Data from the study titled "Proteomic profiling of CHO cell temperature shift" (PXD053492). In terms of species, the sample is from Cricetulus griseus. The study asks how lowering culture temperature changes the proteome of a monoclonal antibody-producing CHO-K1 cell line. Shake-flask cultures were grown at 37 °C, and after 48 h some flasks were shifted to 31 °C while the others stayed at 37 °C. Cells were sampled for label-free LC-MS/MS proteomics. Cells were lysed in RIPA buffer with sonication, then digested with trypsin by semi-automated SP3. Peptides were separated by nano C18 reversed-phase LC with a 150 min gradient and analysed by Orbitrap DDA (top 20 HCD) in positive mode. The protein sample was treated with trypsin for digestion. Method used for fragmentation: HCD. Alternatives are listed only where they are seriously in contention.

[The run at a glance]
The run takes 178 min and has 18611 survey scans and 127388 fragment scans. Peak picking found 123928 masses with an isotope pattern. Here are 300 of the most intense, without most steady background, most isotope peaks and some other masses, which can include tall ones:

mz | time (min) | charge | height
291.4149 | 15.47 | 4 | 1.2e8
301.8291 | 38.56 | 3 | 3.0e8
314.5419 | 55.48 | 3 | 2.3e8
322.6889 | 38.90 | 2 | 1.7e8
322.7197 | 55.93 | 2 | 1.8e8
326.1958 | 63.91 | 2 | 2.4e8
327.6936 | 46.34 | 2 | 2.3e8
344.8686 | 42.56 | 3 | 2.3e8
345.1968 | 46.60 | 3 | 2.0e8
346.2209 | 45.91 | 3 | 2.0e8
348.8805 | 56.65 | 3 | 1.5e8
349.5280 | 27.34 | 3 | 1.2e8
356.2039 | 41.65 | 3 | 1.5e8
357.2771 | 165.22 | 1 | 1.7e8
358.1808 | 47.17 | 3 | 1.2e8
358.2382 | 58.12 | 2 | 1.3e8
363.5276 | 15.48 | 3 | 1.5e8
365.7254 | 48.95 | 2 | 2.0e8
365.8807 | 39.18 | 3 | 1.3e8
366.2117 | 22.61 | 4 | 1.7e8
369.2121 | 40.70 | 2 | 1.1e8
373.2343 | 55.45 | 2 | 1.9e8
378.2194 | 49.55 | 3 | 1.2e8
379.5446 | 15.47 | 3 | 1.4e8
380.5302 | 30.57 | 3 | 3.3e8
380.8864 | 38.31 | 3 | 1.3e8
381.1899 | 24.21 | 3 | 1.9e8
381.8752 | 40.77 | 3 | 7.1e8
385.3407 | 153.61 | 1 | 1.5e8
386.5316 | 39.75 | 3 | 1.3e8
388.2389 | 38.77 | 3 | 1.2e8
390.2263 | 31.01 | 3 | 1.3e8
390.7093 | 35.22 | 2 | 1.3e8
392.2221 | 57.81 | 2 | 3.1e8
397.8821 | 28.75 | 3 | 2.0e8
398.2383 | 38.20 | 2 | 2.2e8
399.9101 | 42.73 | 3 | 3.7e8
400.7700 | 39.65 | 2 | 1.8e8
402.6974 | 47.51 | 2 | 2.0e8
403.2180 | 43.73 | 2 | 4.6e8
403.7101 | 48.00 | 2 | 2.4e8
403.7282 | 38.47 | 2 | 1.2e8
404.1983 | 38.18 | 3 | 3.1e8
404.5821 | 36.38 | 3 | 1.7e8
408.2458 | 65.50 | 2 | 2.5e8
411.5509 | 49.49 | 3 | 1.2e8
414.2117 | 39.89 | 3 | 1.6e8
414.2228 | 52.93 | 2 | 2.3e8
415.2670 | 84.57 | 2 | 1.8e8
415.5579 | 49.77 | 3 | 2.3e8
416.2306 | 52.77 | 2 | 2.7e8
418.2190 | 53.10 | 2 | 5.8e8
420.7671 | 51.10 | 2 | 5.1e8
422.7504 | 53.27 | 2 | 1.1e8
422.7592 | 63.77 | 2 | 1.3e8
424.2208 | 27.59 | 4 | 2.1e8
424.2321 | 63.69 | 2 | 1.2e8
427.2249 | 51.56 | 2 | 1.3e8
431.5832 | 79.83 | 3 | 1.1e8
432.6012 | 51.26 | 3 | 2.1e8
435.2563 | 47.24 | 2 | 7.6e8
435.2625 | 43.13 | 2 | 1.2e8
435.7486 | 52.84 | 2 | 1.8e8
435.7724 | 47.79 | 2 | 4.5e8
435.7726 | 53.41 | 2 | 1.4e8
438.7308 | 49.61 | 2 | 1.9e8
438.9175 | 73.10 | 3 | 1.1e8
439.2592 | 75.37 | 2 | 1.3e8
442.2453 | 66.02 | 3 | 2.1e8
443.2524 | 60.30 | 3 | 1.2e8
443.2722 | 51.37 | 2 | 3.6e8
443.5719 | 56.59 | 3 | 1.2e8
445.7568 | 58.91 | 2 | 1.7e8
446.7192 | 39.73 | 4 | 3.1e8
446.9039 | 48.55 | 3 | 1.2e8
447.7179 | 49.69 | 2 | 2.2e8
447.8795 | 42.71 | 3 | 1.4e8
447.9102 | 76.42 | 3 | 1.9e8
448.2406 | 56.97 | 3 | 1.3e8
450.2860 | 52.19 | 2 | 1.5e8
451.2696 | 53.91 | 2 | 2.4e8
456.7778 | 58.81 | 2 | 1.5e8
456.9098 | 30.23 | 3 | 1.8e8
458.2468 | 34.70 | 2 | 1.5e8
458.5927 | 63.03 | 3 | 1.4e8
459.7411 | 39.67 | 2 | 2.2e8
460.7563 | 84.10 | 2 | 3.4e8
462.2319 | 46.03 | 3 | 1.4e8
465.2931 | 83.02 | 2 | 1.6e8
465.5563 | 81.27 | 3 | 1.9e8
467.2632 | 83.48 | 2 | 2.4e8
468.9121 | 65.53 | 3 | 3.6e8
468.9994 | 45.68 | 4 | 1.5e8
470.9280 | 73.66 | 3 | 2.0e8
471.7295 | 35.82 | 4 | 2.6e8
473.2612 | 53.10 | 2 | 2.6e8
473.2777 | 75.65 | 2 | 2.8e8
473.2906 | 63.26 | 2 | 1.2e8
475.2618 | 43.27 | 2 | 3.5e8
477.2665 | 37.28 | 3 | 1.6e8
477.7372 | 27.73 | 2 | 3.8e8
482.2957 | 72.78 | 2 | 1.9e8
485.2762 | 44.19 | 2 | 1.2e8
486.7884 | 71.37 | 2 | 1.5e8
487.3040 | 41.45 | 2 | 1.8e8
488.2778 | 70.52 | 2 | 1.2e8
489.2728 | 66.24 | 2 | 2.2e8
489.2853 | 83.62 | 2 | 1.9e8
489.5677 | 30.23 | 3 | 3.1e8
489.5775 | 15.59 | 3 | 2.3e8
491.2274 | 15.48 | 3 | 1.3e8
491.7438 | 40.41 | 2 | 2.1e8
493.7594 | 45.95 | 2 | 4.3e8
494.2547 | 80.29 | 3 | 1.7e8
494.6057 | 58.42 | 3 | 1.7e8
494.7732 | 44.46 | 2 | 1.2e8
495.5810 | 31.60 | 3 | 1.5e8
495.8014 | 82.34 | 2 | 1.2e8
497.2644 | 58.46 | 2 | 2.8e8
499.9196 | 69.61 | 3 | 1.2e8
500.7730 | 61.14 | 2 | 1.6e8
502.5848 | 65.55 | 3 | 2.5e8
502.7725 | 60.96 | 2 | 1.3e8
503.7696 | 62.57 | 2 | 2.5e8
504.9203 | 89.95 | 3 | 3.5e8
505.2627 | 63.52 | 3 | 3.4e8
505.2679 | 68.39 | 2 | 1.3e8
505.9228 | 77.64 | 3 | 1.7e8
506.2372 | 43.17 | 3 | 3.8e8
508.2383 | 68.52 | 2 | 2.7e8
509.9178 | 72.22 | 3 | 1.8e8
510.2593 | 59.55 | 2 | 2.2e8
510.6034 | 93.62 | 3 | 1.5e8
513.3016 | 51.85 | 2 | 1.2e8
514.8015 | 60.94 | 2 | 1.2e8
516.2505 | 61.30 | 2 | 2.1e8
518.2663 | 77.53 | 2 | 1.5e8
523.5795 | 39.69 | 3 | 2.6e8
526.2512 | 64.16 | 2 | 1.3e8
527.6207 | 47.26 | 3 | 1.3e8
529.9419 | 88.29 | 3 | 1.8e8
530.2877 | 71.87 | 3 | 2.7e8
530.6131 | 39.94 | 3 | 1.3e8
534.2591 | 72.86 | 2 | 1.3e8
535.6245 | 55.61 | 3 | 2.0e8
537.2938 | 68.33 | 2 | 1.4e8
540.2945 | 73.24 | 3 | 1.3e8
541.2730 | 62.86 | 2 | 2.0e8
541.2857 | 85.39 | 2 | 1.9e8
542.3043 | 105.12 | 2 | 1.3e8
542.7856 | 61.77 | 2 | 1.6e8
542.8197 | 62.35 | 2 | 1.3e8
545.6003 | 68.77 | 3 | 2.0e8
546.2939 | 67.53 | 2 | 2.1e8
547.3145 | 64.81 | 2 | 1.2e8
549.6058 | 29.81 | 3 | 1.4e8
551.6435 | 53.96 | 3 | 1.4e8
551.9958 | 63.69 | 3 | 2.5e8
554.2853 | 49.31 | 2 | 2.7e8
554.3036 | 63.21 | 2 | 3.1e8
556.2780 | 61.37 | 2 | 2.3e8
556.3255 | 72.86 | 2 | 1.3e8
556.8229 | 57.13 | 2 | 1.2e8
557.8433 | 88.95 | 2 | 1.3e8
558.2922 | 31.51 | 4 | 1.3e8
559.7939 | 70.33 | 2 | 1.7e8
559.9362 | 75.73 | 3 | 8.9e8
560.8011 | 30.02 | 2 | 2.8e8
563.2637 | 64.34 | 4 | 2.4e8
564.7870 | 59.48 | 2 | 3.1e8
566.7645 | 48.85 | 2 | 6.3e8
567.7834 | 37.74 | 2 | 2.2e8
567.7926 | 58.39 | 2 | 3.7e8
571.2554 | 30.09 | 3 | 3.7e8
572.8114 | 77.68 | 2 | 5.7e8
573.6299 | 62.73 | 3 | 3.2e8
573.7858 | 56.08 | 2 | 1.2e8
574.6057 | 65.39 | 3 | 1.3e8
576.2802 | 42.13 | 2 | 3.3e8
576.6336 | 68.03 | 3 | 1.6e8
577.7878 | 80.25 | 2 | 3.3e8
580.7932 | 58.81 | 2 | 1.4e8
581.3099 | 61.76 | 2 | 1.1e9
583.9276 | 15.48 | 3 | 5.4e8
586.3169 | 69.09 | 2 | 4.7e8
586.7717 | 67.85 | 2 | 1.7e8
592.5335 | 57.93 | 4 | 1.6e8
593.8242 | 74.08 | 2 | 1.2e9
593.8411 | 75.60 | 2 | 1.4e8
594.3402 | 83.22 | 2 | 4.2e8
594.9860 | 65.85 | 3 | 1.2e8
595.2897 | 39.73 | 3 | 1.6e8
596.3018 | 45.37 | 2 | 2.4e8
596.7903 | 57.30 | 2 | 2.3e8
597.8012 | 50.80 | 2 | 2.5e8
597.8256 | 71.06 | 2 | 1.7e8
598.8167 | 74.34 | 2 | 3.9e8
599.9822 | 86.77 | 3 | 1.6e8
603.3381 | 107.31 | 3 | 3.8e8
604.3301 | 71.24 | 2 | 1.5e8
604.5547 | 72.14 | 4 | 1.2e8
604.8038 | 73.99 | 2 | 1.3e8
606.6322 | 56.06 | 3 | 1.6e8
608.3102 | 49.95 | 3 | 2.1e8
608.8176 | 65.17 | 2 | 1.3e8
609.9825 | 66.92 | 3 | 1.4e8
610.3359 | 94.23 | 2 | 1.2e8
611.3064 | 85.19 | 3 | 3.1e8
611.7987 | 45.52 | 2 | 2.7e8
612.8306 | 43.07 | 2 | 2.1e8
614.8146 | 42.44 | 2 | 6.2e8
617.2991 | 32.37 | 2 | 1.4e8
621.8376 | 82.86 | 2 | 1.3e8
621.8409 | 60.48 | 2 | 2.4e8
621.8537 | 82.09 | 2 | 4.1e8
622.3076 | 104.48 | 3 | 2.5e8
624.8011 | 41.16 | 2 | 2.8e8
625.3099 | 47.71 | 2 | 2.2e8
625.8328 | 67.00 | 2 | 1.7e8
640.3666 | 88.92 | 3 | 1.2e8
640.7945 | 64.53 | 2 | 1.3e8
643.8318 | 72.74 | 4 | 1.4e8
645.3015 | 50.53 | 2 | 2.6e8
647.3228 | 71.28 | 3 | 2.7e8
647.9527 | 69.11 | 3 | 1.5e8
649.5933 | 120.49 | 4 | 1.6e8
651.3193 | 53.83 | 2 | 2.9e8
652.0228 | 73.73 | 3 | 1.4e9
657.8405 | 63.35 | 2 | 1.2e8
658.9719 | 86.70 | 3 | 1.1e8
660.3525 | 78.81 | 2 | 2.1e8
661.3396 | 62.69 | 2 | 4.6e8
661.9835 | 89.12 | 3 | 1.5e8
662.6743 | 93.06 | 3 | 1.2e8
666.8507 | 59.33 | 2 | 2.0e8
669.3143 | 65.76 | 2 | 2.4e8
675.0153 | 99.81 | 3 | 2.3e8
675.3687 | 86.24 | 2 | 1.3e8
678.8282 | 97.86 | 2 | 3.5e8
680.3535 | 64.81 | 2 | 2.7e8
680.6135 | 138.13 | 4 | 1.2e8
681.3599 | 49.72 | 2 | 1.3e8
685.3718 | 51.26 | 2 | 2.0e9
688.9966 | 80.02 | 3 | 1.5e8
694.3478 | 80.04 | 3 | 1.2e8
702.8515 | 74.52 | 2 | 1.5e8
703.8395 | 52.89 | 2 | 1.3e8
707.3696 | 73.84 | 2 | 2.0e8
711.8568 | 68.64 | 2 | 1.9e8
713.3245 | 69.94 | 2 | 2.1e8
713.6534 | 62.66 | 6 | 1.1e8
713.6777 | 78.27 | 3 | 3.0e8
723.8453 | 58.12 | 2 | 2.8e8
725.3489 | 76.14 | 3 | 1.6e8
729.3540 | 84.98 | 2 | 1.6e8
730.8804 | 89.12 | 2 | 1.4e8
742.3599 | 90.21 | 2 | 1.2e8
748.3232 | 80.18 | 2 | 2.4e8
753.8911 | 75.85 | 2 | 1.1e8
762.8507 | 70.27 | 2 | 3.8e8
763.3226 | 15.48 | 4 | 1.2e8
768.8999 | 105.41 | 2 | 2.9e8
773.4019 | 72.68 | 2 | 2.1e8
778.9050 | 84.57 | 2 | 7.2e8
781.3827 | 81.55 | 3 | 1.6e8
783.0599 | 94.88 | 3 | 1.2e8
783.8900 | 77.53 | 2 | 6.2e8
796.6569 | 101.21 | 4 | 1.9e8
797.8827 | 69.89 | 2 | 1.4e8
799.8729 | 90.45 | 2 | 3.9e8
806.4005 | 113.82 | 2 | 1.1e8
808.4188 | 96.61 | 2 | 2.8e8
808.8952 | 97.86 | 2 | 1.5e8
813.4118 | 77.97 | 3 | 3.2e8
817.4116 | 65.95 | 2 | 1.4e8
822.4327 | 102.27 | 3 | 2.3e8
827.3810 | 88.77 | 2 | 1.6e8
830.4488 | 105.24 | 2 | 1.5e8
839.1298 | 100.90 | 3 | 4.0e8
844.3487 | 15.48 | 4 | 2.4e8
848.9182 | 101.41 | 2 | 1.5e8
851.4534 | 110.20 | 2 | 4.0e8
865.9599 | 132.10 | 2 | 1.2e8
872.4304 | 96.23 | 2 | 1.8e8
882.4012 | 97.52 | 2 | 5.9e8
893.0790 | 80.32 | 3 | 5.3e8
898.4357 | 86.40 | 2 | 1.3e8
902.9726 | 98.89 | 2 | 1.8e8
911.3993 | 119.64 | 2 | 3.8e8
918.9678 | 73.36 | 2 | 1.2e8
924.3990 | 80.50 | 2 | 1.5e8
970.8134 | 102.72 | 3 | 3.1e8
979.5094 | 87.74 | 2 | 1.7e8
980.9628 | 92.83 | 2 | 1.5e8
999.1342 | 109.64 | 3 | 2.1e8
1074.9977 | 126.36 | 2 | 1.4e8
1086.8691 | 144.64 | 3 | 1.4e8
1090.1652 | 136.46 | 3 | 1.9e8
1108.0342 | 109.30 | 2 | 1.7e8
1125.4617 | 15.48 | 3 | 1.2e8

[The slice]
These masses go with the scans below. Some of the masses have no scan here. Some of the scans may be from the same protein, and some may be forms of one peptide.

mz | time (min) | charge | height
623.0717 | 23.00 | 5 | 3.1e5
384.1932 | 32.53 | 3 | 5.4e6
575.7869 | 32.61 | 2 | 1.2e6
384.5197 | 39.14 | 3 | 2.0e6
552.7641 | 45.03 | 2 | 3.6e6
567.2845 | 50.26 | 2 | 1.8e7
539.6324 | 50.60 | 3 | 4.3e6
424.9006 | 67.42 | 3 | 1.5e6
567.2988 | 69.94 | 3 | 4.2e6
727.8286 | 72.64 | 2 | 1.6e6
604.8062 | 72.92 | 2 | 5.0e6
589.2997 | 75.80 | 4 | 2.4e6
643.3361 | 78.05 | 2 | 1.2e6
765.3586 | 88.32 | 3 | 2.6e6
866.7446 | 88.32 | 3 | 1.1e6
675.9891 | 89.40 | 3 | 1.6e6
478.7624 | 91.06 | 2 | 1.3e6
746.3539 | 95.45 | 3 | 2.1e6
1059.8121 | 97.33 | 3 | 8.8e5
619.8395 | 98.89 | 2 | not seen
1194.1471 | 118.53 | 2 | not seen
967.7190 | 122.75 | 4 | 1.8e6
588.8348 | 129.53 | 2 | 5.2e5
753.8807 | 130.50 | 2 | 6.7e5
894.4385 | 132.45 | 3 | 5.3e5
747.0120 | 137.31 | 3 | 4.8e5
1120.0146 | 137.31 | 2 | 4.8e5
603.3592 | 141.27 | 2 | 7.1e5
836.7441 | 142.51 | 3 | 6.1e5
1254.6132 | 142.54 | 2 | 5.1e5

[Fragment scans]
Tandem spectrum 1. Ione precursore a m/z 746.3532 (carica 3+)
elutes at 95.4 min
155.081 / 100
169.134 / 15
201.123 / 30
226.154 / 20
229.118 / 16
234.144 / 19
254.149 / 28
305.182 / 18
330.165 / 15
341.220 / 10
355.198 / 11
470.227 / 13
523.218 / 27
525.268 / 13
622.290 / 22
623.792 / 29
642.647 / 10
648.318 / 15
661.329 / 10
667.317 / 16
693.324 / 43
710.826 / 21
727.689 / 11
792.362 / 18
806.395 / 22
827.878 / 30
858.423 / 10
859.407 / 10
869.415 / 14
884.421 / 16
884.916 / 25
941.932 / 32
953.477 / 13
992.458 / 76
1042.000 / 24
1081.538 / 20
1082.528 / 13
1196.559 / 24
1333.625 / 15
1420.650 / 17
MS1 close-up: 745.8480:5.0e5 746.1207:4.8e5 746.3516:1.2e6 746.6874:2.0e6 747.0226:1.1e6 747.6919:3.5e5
Fragment assignments: 234.144 is y2 | 305.182 is y3 | 523.218 is y5 | 622.290 is y6 | 693.324 is y7 | 953.477 is y9 | 1081.538 is y11 | 1196.559 is y12 | 1333.625 is y13 | 667.317 is y13^2 | 1420.650 is y14 | 710.826 is y14^2 | 792.362 is y15^2 | 827.878 is y16^2 | 884.421 is y17^2 | 941.932 is y18^2 | 992.458 is y19^2 | 1042.000 is y20^2 | 155.081 is b2 | 254.149 is b3 | 355.198 is b4 | 470.227 is b5 | 226.154 is a3 | 201.123 is internal VT | 229.118 is internal DL | 330.165 is internal TDL | 884.916 is y17^2 isotope
Potential peptides:
#1 GPVTDLAYSHDGAFLAVCDASK, probability 99%

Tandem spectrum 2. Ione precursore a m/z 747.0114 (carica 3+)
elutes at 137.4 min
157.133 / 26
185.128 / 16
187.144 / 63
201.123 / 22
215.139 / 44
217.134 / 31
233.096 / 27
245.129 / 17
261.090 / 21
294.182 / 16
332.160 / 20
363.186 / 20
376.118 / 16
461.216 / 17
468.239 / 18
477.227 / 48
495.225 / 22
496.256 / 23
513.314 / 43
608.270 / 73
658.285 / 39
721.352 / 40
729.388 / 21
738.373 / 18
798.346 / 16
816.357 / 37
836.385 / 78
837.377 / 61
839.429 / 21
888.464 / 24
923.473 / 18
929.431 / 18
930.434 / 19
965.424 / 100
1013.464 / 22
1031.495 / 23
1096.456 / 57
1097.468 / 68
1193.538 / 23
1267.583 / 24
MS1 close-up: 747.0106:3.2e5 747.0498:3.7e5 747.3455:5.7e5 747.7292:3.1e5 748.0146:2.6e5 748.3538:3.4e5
Fragment assignments: 363.186 is y3 | 477.227 is y4 | 608.270 is y5 | 721.352 is y6 | 836.385 is y7 | 965.424 is y8 | 1096.456 is y9 | 215.139 is b2 | 294.182 is b3-H2O | 187.144 is a2 | 217.134 is internal PF-CO | 233.096 is internal ME-CO | 245.129 is internal PF | 261.090 is internal ME | 332.160 is internal PFS | 376.118 is internal MED | 495.225 is internal PFSY | 658.285 is internal PFSYY | 1097.468 is y9 isotope
Potential peptides:
#1 ITPFSYYTGIMEDIMNSEK, probability 90%

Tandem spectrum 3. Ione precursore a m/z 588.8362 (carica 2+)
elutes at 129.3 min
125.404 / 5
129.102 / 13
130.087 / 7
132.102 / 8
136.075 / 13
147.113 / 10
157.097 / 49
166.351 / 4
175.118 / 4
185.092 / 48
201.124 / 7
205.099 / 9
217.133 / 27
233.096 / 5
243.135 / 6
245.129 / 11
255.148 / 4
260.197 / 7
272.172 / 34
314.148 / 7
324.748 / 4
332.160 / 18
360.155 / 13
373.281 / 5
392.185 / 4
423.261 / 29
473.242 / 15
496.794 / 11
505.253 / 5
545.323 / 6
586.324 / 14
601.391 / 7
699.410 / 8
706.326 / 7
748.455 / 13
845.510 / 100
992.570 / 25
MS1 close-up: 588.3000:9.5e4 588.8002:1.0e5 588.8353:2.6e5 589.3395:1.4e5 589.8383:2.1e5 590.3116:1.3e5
Fragment assignments: 147.113 is y1 | 260.197 is y2 | 373.281 is y3 | 601.391 is y5 | 748.455 is y6 | 845.510 is y7 | 423.261 is y7^2 | 992.570 is y8 | 496.794 is y8^2 | 545.323 is y9^2 | 185.092 is b2 | 332.160 is b3 | 129.102 is y1-H2O | 130.087 is y1-NH3 | 314.148 is b3-H2O | 157.097 is a2 | 217.133 is internal PF-CO | 245.129 is internal PF | 360.155 is internal PFD | 473.242 is internal PFDL | 586.324 is internal PFDLL | 699.410 is internal PFDLLL
Potential peptides:
#1 SPFPFDLLLK, probability 99%

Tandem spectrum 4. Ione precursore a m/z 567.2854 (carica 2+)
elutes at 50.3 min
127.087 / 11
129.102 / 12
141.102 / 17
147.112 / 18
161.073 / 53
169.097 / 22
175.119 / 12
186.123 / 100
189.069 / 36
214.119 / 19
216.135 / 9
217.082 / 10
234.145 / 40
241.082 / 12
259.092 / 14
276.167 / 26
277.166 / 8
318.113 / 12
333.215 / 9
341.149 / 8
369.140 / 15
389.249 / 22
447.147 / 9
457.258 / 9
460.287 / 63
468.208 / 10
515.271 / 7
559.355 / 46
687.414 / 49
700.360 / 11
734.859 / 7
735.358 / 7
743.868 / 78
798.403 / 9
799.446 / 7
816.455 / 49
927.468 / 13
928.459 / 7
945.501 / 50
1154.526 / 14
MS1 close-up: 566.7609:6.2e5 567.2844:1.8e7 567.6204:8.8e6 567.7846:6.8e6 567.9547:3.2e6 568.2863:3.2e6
Fragment assignments: 175.119 is y1 | 276.167 is y2 | 389.249 is y3 | 460.287 is y4 | 559.355 is y5 | 687.414 is y6 | 816.455 is y7 | 945.501 is y8 | 189.069 is b2 | 318.113 is b3 | 161.073 is a2 | 241.082 is internal EE-H2O | 259.092 is internal EE
Potential peptides:
#1 GMEEQVAITR, probability 99%

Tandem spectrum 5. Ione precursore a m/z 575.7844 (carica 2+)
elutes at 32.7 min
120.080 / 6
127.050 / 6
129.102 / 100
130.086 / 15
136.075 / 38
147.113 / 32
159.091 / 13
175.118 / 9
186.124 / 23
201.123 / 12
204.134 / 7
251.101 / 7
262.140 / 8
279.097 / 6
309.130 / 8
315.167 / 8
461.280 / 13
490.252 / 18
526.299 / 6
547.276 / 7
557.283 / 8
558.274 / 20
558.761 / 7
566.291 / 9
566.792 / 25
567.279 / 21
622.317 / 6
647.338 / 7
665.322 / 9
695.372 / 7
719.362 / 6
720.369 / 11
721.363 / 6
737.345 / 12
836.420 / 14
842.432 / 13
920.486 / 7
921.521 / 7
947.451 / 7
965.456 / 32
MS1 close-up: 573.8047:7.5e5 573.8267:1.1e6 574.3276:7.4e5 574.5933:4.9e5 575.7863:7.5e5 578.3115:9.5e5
Fragment assignments: 147.113 is y1 | 204.134 is y2 | 695.372 is y6 | 842.432 is y7 | 490.252 is y8^2 | 547.276 is y9^2 | 309.130 is b3 | 129.102 is y1-H2O | 130.086 is y1-NH3 | 120.080 is immonium F | 136.075 is immonium Y
Potential peptides:
#1 GNHFLYTNGK, probability 98%
Likely co-fragmented peptide: GKEVDNFVDK/2 at m/z 575.79, with 186.124 is b2 | 262.140 is y2 | 315.167 is b3 | 622.317 is y5 | 737.345 is y6 | 965.456 is y8

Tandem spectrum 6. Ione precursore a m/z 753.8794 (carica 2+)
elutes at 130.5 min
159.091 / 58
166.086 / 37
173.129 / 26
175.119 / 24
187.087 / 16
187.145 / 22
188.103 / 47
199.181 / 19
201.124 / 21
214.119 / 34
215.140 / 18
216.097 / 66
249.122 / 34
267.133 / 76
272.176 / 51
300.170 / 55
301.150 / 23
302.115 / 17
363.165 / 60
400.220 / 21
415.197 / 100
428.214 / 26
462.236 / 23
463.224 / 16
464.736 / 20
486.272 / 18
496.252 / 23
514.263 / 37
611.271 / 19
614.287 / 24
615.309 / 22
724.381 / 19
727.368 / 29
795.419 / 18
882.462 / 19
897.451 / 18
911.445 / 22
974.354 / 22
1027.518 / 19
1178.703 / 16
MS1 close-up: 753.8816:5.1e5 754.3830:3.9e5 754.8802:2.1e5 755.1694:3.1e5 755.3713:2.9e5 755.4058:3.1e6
Fragment assignments: 166.086 is y1 | 267.133 is y2 | 300.170 is b2 | 415.197 is b3 | 514.263 is b4 | 727.368 is b6 | 1027.518 is b9 | 249.122 is y2-H2O | 363.165 is y3-H2O | 462.236 is y4-H2O | 496.252 is b4-H2O | 272.176 is a2 | 486.272 is a4 | 188.103 is internal NT-CO | 214.119 is internal VN | 216.097 is internal NT | 301.150 is internal VNS | 302.115 is internal WD | 400.220 is internal VNSV | 428.214 is internal DVNV | 159.091 is immonium W
Potential peptides:
#1 IWDVNVNSVVNTF, probability 99%

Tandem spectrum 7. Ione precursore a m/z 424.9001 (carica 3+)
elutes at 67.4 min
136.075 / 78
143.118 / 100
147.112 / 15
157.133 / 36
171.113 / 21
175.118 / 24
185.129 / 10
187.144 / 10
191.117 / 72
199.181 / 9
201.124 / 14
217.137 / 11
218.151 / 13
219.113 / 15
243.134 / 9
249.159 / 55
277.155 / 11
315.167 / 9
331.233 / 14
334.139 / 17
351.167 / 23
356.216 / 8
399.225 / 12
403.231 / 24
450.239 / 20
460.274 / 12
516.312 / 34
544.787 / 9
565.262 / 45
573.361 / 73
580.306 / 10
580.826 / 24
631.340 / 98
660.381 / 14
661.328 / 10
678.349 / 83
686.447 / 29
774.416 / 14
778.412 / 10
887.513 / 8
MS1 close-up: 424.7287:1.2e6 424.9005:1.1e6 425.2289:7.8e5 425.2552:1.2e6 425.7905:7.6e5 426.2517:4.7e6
Fragment assignments: 175.118 is y1 | 660.381 is y5 | 399.225 is y6^2 | 544.787 is y9^2 | 580.306 is y10^2 | 185.129 is b2 | 157.133 is a2
Potential peptides:
#1 LAGFSHMLIQR, probability 90%
Likely co-fragmented peptide: AFDIIDR/2 at m/z 425.22, with 219.113 is b2 | 334.139 is b3 | 403.231 is y3 | 516.312 is y4 | 631.340 is y5 | 778.412 is y6

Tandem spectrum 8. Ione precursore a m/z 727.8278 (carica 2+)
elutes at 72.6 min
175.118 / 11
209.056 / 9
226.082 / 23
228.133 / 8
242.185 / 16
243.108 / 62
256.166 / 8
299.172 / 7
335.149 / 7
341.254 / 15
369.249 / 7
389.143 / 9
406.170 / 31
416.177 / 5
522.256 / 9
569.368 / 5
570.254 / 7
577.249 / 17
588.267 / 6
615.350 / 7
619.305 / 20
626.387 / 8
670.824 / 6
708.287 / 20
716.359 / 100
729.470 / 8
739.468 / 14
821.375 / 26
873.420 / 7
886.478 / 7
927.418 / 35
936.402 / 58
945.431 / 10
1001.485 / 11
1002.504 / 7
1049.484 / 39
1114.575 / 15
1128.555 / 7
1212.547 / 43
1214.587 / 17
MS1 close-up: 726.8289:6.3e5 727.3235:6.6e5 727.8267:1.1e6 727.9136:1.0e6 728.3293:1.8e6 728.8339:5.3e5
Fragment assignments: 175.118 is y1 | 335.149 is y2 | 577.249 is y4 | 708.287 is y5 | 821.375 is y6 | 936.402 is y7 | 1049.484 is y8 | 1212.547 is y9 | 243.108 is b2 | 406.170 is b3 | 226.082 is b2-NH3 | 389.143 is b3-NH3
Potential peptides:
#1 NQYIDLMNQC(+57.02)R, probability 99%

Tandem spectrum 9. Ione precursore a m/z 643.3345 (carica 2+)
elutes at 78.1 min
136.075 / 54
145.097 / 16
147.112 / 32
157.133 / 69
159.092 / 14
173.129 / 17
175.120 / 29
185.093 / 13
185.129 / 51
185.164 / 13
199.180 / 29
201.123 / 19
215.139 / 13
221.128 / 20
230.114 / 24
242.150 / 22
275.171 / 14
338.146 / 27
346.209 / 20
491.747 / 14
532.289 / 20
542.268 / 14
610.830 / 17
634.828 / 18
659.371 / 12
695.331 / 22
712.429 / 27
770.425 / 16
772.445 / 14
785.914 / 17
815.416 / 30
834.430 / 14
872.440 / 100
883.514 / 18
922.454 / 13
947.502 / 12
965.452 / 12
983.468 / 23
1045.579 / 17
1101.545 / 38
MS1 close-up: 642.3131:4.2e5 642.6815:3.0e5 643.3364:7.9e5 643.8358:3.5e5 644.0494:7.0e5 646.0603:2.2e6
Fragment assignments: 147.112 is y1 | 275.171 is y2 | 346.209 is y3 | 532.289 is y4 | 815.416 is y6 | 872.440 is y7 | 1101.545 is y9 | 185.129 is b2 | 983.468 is y8-NH3 | 542.268 is y9-H2O^2 | 922.454 is b8-H2O | 157.133 is a2 | 634.828 is prec-NH3^2 | 215.139 is internal LT | 230.114 is internal TQ | 159.092 is immonium W
Potential peptides:
#1 ALTQGPWWAQK, probability 99%

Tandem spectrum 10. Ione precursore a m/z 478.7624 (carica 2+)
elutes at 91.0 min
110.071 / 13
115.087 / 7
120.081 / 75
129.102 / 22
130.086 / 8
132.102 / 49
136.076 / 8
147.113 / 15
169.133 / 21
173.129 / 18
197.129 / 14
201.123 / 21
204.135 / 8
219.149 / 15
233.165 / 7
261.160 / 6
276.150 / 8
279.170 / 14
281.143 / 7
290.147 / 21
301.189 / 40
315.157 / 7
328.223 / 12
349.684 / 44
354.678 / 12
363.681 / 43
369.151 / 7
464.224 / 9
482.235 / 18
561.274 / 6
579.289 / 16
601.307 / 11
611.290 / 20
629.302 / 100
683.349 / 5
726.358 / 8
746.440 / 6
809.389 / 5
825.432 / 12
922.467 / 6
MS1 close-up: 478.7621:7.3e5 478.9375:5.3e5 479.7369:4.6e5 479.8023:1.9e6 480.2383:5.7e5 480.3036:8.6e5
Fragment assignments: 132.102 is y1 | 328.223 is y3 | 369.151 is b4 | 482.235 is b5 | 629.302 is b6 | 315.157 is b6^2 | 726.358 is b7 | 363.681 is b7^2 | 825.432 is b8 | 464.224 is b5-H2O | 611.290 is b6-H2O | 354.678 is b7-H2O^2 | 601.307 is a6 | 169.133 is internal PV-CO | 173.129 is internal SL-CO | 197.129 is internal PV | 201.123 is internal SL | 233.165 is internal LF-CO | 261.160 is internal LF | 110.071 is immonium H | 120.081 is immonium F
Potential peptides:
#1 SGHSLFPVL, probability 95%

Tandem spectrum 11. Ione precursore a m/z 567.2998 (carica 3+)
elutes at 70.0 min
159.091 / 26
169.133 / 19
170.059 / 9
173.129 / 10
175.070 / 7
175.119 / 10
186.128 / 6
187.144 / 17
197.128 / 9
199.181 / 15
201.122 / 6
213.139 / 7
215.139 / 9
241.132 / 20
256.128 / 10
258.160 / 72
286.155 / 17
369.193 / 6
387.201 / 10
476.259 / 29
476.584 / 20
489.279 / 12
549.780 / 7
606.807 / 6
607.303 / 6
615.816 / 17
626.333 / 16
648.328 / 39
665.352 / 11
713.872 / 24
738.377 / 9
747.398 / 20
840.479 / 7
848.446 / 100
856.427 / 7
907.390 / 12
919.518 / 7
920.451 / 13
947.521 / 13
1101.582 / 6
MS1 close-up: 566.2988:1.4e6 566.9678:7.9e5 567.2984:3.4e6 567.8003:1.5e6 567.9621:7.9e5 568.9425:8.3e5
Fragment assignments: 175.119 is y1 | 489.279 is y5 | 626.333 is y6 | 840.479 is y8 | 1101.582 is y10 | 615.816 is y11^2 | 665.352 is y12^2 | 713.872 is y13^2 | 175.070 is b2 | 606.807 is y11-H2O^2 | 607.303 is y11-NH3^2 | 256.128 is b3-H2O
Potential peptides:
#1 SSVPVENFTIHGGLSR, probability 90%

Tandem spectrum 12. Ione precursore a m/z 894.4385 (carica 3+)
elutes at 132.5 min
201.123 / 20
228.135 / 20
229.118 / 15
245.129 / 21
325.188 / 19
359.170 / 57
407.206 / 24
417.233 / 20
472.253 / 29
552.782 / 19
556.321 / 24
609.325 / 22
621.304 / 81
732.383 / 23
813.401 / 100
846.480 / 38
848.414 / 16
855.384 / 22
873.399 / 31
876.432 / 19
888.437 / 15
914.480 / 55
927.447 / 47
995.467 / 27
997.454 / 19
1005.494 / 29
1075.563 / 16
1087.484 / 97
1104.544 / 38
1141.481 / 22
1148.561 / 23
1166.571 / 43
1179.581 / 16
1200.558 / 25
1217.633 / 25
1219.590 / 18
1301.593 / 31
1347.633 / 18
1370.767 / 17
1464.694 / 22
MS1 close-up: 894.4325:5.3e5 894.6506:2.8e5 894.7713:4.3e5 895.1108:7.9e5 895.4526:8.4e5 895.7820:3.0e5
Fragment assignments: 556.321 is y5 | 813.401 is y7 | 407.206 is y7^2 | 927.447 is y8 | 1087.484 is y9 | 1200.558 is y10 | 1301.593 is y11 | 1464.694 is y12 | 325.188 is b3 | 1005.494 is b9 | 1104.544 is b10 | 1217.633 is b11 | 888.437 is prec-H2O^3 | 201.123 is internal SI | 228.135 is internal VQ
Potential peptides:
#1 NPIYSITTDVLYTIC(+57.02)NPC(+57.02)GPVQR, probability 90%

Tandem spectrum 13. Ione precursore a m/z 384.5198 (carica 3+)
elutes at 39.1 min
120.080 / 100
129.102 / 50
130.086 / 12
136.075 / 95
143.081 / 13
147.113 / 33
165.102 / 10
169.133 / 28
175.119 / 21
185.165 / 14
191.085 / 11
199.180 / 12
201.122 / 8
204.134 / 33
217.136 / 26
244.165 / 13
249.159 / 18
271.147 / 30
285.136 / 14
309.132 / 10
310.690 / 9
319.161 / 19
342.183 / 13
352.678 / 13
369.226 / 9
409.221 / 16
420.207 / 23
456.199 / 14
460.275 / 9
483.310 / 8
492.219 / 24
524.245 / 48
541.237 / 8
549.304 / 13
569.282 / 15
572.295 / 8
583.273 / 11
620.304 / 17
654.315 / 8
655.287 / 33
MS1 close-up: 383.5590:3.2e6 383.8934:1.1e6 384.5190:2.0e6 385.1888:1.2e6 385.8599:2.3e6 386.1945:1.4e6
Against scan 5, this peptide measures about 0.98 Da heavier. The peaks in common include that scan's b3, y1 and y2.
Fragment assignments: 147.113 is y1 | 204.134 is y2 | 319.161 is y3 | 420.207 is y4 | 583.273 is y5 | 309.132 is b3 | 456.199 is b4 | 569.282 is b5 | 129.102 is y1-H2O | 130.086 is y1-NH3 | 285.136 is internal HF | 120.080 is immonium F | 136.075 is immonium Y
Potential peptides:
#1 GNHFLYTN(+0.98)GK, probability 99%

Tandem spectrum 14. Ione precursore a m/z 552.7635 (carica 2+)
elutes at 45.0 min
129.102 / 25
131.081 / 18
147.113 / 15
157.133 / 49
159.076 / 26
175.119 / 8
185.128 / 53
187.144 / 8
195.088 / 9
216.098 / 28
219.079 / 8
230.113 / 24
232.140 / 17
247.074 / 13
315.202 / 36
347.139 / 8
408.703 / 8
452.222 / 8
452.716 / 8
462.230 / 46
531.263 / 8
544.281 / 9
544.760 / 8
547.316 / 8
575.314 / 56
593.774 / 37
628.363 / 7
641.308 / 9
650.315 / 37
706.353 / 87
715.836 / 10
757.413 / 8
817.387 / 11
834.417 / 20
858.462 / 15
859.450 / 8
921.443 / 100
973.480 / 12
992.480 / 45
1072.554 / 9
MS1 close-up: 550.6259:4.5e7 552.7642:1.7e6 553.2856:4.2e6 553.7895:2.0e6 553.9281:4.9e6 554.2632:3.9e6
Fragment assignments: 147.113 is y1 | 315.202 is y3 | 628.363 is y6 | 757.413 is y7 | 858.462 is y8 | 973.480 is y9 | 247.074 is b2 | 129.102 is y1-H2O | 219.079 is a2
Potential peptides:
#1 MDTEEALPAK, probability 90%
Likely co-fragmented peptide: IASQMITEGR/2 at m/z 553.29, with 175.119 is y1 | 185.128 is b2 | 232.140 is y2 | 462.230 is y4 | 531.263 is b5 | 575.314 is y5 | 706.353 is y6 | 834.417 is y7 | 921.443 is y8 | 992.480 is y9

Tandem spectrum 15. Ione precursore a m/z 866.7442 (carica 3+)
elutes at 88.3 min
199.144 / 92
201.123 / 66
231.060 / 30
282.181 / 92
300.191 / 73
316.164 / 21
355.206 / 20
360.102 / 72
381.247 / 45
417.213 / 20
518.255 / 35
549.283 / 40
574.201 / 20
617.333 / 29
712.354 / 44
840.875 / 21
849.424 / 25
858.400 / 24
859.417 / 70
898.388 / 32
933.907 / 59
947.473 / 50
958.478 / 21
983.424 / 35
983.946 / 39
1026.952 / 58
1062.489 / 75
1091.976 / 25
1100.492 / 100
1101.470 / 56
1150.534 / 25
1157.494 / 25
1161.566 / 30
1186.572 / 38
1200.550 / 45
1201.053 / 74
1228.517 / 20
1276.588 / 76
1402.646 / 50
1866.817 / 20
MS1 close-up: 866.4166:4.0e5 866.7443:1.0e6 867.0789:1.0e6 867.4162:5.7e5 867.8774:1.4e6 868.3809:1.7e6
Fragment assignments: 355.206 is y3 | 549.283 is y5 | 712.354 is y6 | 859.417 is y7 | 958.478 is y8 | 1186.572 is y10 | 1402.646 is y12 | 840.875 is y14^2 | 898.388 is y15^2 | 1866.817 is y16 | 933.907 is y16^2 | 983.424 is y17^2 | 1026.952 is y18^2 | 1100.492 is y19^2 | 1200.550 is y21^2 | 199.144 is b2 | 300.191 is b3 | 201.123 is y2-NH3 | 1091.976 is y19-NH3^2 | 282.181 is b3-H2O | 381.247 is b4-H2O | 231.060 is internal DD | 1201.053 is y21^2 isotope
Potential peptides:
#1 VVTVFSVADDYSENNVFYGHHAK, probability 99%

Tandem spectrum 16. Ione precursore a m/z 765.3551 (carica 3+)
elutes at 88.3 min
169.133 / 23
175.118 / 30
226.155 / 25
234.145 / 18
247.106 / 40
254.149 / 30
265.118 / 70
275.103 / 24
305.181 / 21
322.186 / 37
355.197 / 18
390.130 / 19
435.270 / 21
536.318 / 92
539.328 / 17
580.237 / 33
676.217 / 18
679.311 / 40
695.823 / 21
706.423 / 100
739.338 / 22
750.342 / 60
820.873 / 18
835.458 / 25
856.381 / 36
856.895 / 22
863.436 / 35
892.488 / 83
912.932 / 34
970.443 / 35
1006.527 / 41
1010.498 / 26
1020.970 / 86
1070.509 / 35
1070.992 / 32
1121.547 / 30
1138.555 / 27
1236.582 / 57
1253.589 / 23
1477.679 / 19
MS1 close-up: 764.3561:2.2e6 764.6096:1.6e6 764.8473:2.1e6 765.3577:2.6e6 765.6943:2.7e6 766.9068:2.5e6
Against scan 1, the neutral mass is about 57.01 Da heavier. Recurring here: scan 1's b3, b4, y2 and y3. Moved by the same mass: that scan's y5 to 580.237, y6 to 679.311, y7 to 750.342, y9 to 1010.498, y11 to 1138.555.
Fragment assignments: 234.145 is y2 | 305.181 is y3 | 580.237 is y5 | 679.311 is y6 | 750.342 is y7 | 863.436 is y8 | 1010.498 is y9 | 1138.555 is y11 | 1253.589 is y12 | 695.823 is y13^2 | 1477.679 is y14 | 739.338 is y14^2 | 820.873 is y15^2 | 856.381 is y16^2 | 912.932 is y17^2 | 970.443 is y18^2 | 1020.970 is y19^2 | 1070.509 is y20^2 | 254.149 is b3 | 355.197 is b4 | 226.155 is a3
Potential peptides:
#1 GPVTDLAYSHDGAFLAVC(+57.02)DASK, probability 90%

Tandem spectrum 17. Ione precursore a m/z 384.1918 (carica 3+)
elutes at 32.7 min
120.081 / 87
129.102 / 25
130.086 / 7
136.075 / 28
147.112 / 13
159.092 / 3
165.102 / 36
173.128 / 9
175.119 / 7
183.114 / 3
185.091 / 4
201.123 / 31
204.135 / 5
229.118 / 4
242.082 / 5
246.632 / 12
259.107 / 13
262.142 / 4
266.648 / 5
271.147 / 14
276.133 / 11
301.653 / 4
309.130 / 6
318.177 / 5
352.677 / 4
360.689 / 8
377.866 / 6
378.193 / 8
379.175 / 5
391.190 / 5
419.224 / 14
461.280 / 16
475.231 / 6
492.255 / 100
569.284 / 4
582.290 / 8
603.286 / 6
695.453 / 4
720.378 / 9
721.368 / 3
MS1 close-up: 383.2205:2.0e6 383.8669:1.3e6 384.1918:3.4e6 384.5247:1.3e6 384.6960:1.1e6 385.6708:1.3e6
The same neutral mass as scan 5, in a different charge state and at about the same time. The peaks in common include that scan's b3, y1 and y2.
Fragment assignments: 147.112 is y1 | 204.135 is y2 | 318.177 is y3 | 419.224 is y4 | 582.290 is y5 | 309.130 is b3 | 569.284 is b5 | 129.102 is y1-H2O | 130.086 is y1-NH3 | 378.193 is prec-H2O^3 | 120.081 is immonium F | 136.075 is immonium Y
Potential peptides:
#1 GNHFLYTNGK, probability 99%

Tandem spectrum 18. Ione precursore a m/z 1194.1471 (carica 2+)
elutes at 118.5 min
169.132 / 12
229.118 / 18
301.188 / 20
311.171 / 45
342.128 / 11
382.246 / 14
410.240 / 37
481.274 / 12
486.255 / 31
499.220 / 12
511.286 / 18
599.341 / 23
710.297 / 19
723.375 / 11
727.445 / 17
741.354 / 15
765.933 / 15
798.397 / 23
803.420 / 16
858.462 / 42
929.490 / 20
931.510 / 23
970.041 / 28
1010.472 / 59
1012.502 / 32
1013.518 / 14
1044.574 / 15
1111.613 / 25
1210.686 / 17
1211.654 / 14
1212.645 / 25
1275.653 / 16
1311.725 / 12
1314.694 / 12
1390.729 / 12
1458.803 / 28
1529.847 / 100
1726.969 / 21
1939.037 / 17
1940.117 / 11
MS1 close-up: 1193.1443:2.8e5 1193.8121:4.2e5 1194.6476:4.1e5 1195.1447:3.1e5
Fragment assignments: nothing assigned
Potential peptides: unassigned

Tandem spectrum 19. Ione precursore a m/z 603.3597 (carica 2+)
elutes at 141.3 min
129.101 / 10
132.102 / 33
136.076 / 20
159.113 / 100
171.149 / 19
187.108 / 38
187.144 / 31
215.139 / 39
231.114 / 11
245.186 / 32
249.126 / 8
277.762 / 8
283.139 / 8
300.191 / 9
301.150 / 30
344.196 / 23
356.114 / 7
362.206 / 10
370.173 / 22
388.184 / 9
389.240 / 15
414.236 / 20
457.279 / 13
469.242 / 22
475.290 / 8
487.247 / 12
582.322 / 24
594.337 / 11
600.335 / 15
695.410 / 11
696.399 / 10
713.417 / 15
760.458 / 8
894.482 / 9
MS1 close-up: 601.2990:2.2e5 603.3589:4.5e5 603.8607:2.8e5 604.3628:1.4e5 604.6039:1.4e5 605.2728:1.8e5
Fragment assignments: 132.102 is y1 | 245.186 is y2 | 187.108 is b2 | 301.150 is b3 | 388.184 is b4 | 487.247 is b5 | 600.335 is b6 | 713.417 is b7 | 475.290 is y4-H2O | 283.139 is b3-H2O | 370.173 is b4-H2O | 469.242 is b5-H2O | 582.322 is b6-H2O | 695.410 is b7-H2O | 696.399 is b7-NH3 | 159.113 is a2 | 187.144 is internal TI-CO | 215.139 is internal TI | 300.191 is internal SVL | 344.196 is internal LFT-H2O | 362.206 is internal LFT | 414.236 is internal NSVL
Potential peptides:
#1 SVNSVLLFTIL, probability 99%

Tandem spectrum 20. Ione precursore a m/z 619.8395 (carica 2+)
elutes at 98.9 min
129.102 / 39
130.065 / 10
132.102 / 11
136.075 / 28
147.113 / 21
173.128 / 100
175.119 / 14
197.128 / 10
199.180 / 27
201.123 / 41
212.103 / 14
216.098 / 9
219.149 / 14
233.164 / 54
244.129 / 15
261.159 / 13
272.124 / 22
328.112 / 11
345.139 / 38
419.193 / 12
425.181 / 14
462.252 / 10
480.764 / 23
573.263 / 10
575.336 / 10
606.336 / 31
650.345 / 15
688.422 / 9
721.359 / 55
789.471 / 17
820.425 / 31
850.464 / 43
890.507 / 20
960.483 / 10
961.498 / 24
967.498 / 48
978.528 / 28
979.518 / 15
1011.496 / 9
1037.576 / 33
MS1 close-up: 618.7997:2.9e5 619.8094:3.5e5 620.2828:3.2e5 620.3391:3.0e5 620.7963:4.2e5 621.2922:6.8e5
Fragment assignments: 147.113 is y1 | 650.345 is y5 | 850.464 is y7 | 978.528 is y8 | 261.159 is b2 | 129.102 is y1-H2O | 961.498 is y8-NH3 | 480.764 is y8-H2O^2 | 233.164 is a2
Potential peptides:
#1 LFQSLNFLEK, probability 90%

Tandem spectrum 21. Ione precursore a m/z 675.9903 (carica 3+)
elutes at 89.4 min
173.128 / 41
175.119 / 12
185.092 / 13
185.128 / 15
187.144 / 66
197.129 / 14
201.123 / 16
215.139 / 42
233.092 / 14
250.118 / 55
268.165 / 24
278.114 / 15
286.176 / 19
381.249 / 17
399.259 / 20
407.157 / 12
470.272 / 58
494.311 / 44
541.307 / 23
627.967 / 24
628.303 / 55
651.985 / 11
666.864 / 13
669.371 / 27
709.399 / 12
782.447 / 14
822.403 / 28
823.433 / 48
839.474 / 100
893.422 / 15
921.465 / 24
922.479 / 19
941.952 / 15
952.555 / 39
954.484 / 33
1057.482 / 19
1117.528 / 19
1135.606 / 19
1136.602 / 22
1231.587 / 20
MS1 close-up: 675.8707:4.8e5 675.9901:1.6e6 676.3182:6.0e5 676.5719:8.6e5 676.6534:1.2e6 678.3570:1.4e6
Fragment assignments: 494.311 is y4 | 709.399 is y6 | 823.433 is y7 | 954.484 is y8 | 1231.587 is y10 | 278.114 is b2 | 407.157 is b3 | 250.118 is a2
Potential peptides:
#1 NYEQLFNYMNSQPHLK, probability 90%

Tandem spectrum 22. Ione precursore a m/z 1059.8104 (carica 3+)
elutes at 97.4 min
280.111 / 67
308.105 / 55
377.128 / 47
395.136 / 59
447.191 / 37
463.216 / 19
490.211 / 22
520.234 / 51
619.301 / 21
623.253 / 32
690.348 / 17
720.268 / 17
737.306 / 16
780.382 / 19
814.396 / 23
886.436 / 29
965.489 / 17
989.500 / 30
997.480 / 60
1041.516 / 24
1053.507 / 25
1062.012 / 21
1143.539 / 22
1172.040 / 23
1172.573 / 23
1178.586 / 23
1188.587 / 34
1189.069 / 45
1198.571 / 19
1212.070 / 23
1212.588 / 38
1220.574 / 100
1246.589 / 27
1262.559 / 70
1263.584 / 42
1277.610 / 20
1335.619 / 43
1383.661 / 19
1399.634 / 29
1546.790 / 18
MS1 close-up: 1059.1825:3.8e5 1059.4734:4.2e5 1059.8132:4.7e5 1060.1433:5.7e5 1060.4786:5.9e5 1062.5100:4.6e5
Fragment assignments: 463.216 is y5 | 520.234 is y6 | 619.301 is y7 | 690.348 is y8 | 1262.559 is y14 | 1399.634 is y15 | 997.480 is y21^2 | 1062.012 is y22^2 | 1143.539 is y23^2 | 1172.040 is y24^2 | 1220.574 is y25^2 | 1277.610 is y26^2 | 308.105 is b2 | 395.136 is b3 | 623.253 is b5 | 737.306 is b6 | 1198.571 is y14-CH4SO | 1335.619 is y15-CH4SO | 965.489 is y21-CH4SO^2 | 1053.507 is y22-NH3^2 | 1212.070 is y25-NH3^2 | 377.128 is b3-H2O | 490.211 is b4-H2O | 720.268 is b6-NH3 | 280.111 is a2
Potential peptides:
#1 C(+57.02)FSIDNPGYEPEVVAVHPGGDM(+15.99)VAVGGSDGK selected as M+1, probability 60%
#2 C(+57.02)FSIDN(+0.98)PGYEPEVVAVHPGGDM(+15.99)VAVGGSDGK, probability 15%
#3 C(+57.02)FSIDNPGYEPEVVAVHP(+15.99)GGDMVAVGGSDGK selected as M+1, probability 15%

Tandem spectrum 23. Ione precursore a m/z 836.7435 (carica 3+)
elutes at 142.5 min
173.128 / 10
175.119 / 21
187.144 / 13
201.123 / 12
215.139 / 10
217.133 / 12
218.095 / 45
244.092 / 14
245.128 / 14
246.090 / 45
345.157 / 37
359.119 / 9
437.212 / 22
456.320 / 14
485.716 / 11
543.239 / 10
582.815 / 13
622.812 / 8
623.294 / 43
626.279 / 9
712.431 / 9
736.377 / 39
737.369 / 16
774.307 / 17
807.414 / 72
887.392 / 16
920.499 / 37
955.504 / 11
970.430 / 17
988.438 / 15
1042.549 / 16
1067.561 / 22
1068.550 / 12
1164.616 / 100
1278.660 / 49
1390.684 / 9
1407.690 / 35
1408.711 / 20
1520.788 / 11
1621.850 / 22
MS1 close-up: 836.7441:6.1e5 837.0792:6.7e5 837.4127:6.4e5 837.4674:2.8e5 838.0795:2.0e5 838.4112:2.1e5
Fragment assignments: 175.119 is y1 | 437.212 is y3 | 623.294 is y4 | 736.377 is y5 | 807.414 is y6 | 920.499 is y7 | 1067.561 is y8 | 1164.616 is y9 | 582.815 is y9^2 | 1278.660 is y10 | 1407.690 is y11 | 1520.788 is y12 | 1621.850 is y13 | 246.090 is b2 | 345.157 is b3 | 774.307 is b8 | 887.392 is b9 | 988.438 is b10 | 1390.684 is y11-NH3 | 970.430 is b10-H2O | 218.095 is a2 | 187.144 is internal IT-CO | 215.139 is internal IT | 217.133 is internal PF-CO | 244.092 is internal EN | 245.128 is internal PF | 359.119 is internal DAGD
Potential peptides:
#1 NMVDAGDAITIENPFLALWFDR, probability 99%

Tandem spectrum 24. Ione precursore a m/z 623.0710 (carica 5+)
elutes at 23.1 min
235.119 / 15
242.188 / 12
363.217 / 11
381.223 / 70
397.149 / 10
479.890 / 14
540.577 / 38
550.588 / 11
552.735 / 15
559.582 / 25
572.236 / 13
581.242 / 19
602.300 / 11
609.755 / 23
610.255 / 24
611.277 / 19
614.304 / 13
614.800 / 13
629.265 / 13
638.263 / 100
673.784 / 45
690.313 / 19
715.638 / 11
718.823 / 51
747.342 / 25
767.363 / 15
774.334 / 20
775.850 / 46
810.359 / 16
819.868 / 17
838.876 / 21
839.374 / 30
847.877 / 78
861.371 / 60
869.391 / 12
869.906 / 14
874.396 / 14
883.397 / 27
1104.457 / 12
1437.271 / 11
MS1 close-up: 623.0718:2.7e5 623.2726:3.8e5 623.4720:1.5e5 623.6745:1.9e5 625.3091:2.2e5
Fragment assignments: 381.223 is y3 | 611.277 is y5 | 774.334 is y6 | 861.371 is y7 | 1104.457 is y10 | 552.735 is y10^2 | 581.242 is y11^2 | 609.755 is y12^2 | 638.263 is y13^2 | 673.784 is y14^2 | 242.188 is b2 | 690.313 is b15^2 | 718.823 is b16^2 | 747.342 is b17^2 | 775.850 is b18^2 | 847.877 is b20^2 | 883.397 is b21^2 | 572.236 is y11-H2O^2 | 629.265 is y13-H2O^2 | 810.359 is b19-H2O^2 | 838.876 is b20-H2O^2 | 839.374 is b20-NH3^2 | 874.396 is b21-H2O^2 | 235.119 is internal PH | 610.255 is y12^2 isotope
Potential peptides:
#1 LKTENAGDQHGGGGGGGGSGAAGGGGGESYDDPHK, probability 90%

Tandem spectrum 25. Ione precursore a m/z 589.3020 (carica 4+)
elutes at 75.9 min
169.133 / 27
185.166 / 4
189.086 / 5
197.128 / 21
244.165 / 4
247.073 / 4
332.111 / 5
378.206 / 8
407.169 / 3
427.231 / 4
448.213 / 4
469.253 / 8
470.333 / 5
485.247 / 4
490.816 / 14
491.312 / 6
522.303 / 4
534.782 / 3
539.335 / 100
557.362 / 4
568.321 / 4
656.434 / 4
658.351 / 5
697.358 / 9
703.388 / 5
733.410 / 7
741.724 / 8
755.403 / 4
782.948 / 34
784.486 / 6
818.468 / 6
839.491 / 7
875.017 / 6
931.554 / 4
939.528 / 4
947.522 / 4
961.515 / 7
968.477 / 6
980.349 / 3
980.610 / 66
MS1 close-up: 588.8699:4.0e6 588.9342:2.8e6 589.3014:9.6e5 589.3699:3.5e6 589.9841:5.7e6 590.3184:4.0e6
Fragment assignments: 448.213 is y4 | 658.351 is y6 | 755.403 is y7 | 378.206 is y7^2 | 782.948 is y14^2 | 522.303 is y14^3 | 839.491 is y15^2 | 875.017 is y16^2 | 939.528 is y17^2 | 703.388 is y19^3 | 741.724 is y20^3 | 247.073 is b2
Potential peptides:
#1 MDTEEALPAKRPIFPPLSGER, probability 90%

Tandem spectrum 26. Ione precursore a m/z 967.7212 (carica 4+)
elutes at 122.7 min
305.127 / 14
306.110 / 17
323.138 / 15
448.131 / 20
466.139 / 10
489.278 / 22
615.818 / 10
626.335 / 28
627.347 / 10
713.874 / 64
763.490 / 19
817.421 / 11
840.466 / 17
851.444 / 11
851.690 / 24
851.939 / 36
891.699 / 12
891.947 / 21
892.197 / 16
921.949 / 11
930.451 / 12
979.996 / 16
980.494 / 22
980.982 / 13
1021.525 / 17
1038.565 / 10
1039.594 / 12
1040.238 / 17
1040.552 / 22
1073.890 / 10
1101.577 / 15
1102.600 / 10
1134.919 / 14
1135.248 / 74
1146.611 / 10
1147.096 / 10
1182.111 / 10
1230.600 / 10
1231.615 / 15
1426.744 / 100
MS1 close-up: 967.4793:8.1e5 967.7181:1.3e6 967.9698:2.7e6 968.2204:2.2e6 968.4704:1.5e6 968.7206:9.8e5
Relative to scan 11, the neutral mass is about 2167.98 Da heavier. Shared peaks include that scan's y5, y6, y8, y10, y11^2 and y13^2.
Fragment assignments: 489.278 is y5 | 626.335 is y6 | 840.466 is y8 | 1101.577 is y10 | 1230.600 is y11 | 615.818 is y11^2 | 1426.744 is y13 | 713.874 is y13^2 | 1134.919 is y33^3 | 306.110 is b3 | 466.139 is b4 | 448.131 is b4-H2O
Potential peptides:
#1 SMSC(+57.02)PSTGLEEDVLAHIGNVASSVPVENFTIHGGLSR, probability 60%

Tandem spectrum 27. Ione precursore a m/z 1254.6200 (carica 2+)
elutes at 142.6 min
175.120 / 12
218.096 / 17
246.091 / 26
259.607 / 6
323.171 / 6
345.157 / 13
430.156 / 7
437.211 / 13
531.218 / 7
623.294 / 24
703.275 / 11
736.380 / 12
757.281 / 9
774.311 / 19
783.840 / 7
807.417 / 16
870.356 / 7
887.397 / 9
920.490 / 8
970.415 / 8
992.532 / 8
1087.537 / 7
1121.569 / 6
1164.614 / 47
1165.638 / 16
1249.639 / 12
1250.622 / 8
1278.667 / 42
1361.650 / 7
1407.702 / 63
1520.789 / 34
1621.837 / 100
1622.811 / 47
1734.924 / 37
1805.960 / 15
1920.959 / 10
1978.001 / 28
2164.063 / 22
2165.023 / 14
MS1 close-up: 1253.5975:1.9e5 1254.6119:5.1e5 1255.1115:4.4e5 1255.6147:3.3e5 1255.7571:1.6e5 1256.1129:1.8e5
The same neutral mass as scan 23, at another charge and at about the same time. The peaks in common include that scan's y5, y6, y7, y9, y10, y11, y12 and y13.
Fragment assignments: 175.120 is y1 | 437.211 is y3 | 623.294 is y4 | 736.380 is y5 | 807.417 is y6 | 920.490 is y7 | 1164.614 is y9 | 1278.667 is y10 | 1407.702 is y11 | 1520.789 is y12 | 1621.837 is y13 | 1734.924 is y14 | 1805.960 is y15 | 1920.959 is y16 | 1978.001 is y17 | 2164.063 is y19 | 246.091 is b2 | 345.157 is b3 | 531.218 is b5 | 703.275 is b7 | 774.311 is b8 | 887.397 is b9 | 757.281 is b8-NH3 | 870.356 is b9-NH3 | 970.415 is b10-H2O | 218.096 is a2
Potential peptides:
#1 NMVDAGDAITIENPFLALWFDR, probability 90%

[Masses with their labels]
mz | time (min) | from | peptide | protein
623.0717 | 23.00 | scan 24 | LKTENAGDQHGGGGGGGGSGAAGGGGGESYDDPHK | Hnrnpl
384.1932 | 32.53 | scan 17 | GNHFLYTNGK | Wdr1
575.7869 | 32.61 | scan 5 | GNHFLYTNGK | Wdr1
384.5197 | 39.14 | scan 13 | GNHFLYTN(+0.98)GK | Wdr1
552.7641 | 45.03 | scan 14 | MDTEEALPAK | Pno1
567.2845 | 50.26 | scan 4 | GMEEQVAITR | 2-oxoglutarate dehydrogenase complex component E1 (A0A061IPE2)
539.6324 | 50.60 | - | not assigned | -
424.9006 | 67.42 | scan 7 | LAGFSHMLIQR | Man2a1
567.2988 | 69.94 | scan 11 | SSVPVENFTIHGGLSR | 2-oxoglutarate dehydrogenase complex component E1 (A0A061IPE2)
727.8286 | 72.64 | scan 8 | NQYIDLMNQC(+57.02)R | Protein FAM91A1 isoform X7 (A0A9J7GJ86)
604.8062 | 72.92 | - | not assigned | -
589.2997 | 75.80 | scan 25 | MDTEEALPAKRPIFPPLSGER | Pno1
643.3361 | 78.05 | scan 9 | ALTQGPWWAQK | Plcd1
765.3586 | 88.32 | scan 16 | GPVTDLAYSHDGAFLAVC(+57.02)DASK | Wdr1
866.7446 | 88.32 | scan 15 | VVTVFSVADDYSENNVFYGHHAK | Wdr1
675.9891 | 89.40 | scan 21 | NYEQLFNYMNSQPHLK | Man2a1
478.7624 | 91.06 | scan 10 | SGHSLFPVL | Man2a1
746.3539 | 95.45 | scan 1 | GPVTDLAYSHDGAFLAVCDASK | Wdr1
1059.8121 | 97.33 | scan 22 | C(+57.02)FSIDNPGYEPEVVAVHPGGDM(+15.99)VAVGGSDGK selected as M+1 (modification uncertain) | Wdr1
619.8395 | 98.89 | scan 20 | LFQSLNFLEK | Man2a1
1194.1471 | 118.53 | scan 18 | not assigned | -
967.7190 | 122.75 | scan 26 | SMSC(+57.02)PSTGLEEDVLAHIGNVASSVPVENFTIHGGLSR (uncertain) | 2-oxoglutarate dehydrogenase complex component E1 (A0A061IPE2), if the peptide is right
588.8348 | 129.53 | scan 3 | SPFPFDLLLK | 2-oxoglutarate dehydrogenase complex component E1 (A0A061IPE2)
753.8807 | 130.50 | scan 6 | IWDVNVNSVVNTF | Wdr1
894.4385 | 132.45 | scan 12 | NPIYSITTDVLYTIC(+57.02)NPC(+57.02)GPVQR | Hnrnpl
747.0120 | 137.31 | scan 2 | ITPFSYYTGIMEDIMNSEK | Protein FAM91A1 isoform X7 (A0A9J7GJ86)
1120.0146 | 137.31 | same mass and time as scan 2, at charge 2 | ITPFSYYTGIMEDIMNSEK | Protein FAM91A1 isoform X7 (A0A9J7GJ86)
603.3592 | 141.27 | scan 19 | SVNSVLLFTIL | Hnrnpl
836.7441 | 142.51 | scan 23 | NMVDAGDAITIENPFLALWFDR | Man2a1
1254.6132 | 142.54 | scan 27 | NMVDAGDAITIENPFLALWFDR | Man2a1

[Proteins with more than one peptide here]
- Scans 1, 5, 6, 13, 15, 16, 17 and 22: 5 peptides of WD repeat-containing protein 1 (Wdr1, A0A9J7EYX9). These scans cover residues 29-38, 260-272, 438-468 and 490-534 of its 606 residues.
- Scans 2 and 8: 2 peptides of Protein FAM91A1 isoform X7 (LOC103158860, A0A9J7GJ86). These scans cover residues 92-110 and 132-142 of its 838 residues.
- Scans 3, 4 and 11: 3 peptides of 2-oxoglutarate dehydrogenase complex component E1 (H671_1g1694, A0A061IPE2). These scans cover residues 651-666, 949-958 and 963-972 of its 1052 residues. Scan 26 may belong here too.
- Scans 7, 10, 20, 21, 23 and 27: 5 peptides of Alpha-mannosidase (Man2a1, A0A8C2LPL6). These scans cover residues 302-312, 440-455, 480-488, 587-596 and 750-771 of its 1147 residues.
- Scans 12, 19 and 24: 3 peptides of Heterogeneous nuclear ribonucleoprotein L isoform X2 (Hnrnpl, A0A9J7JXV1). These scans cover residues 61-95 and 188-221 of its 624 residues.
- Scans 14 and 25: 2 peptides of RNA-binding protein PNO1 (Pno1, A0A8C2QEG5). These scans cover residues 46-66 of its 251 residues.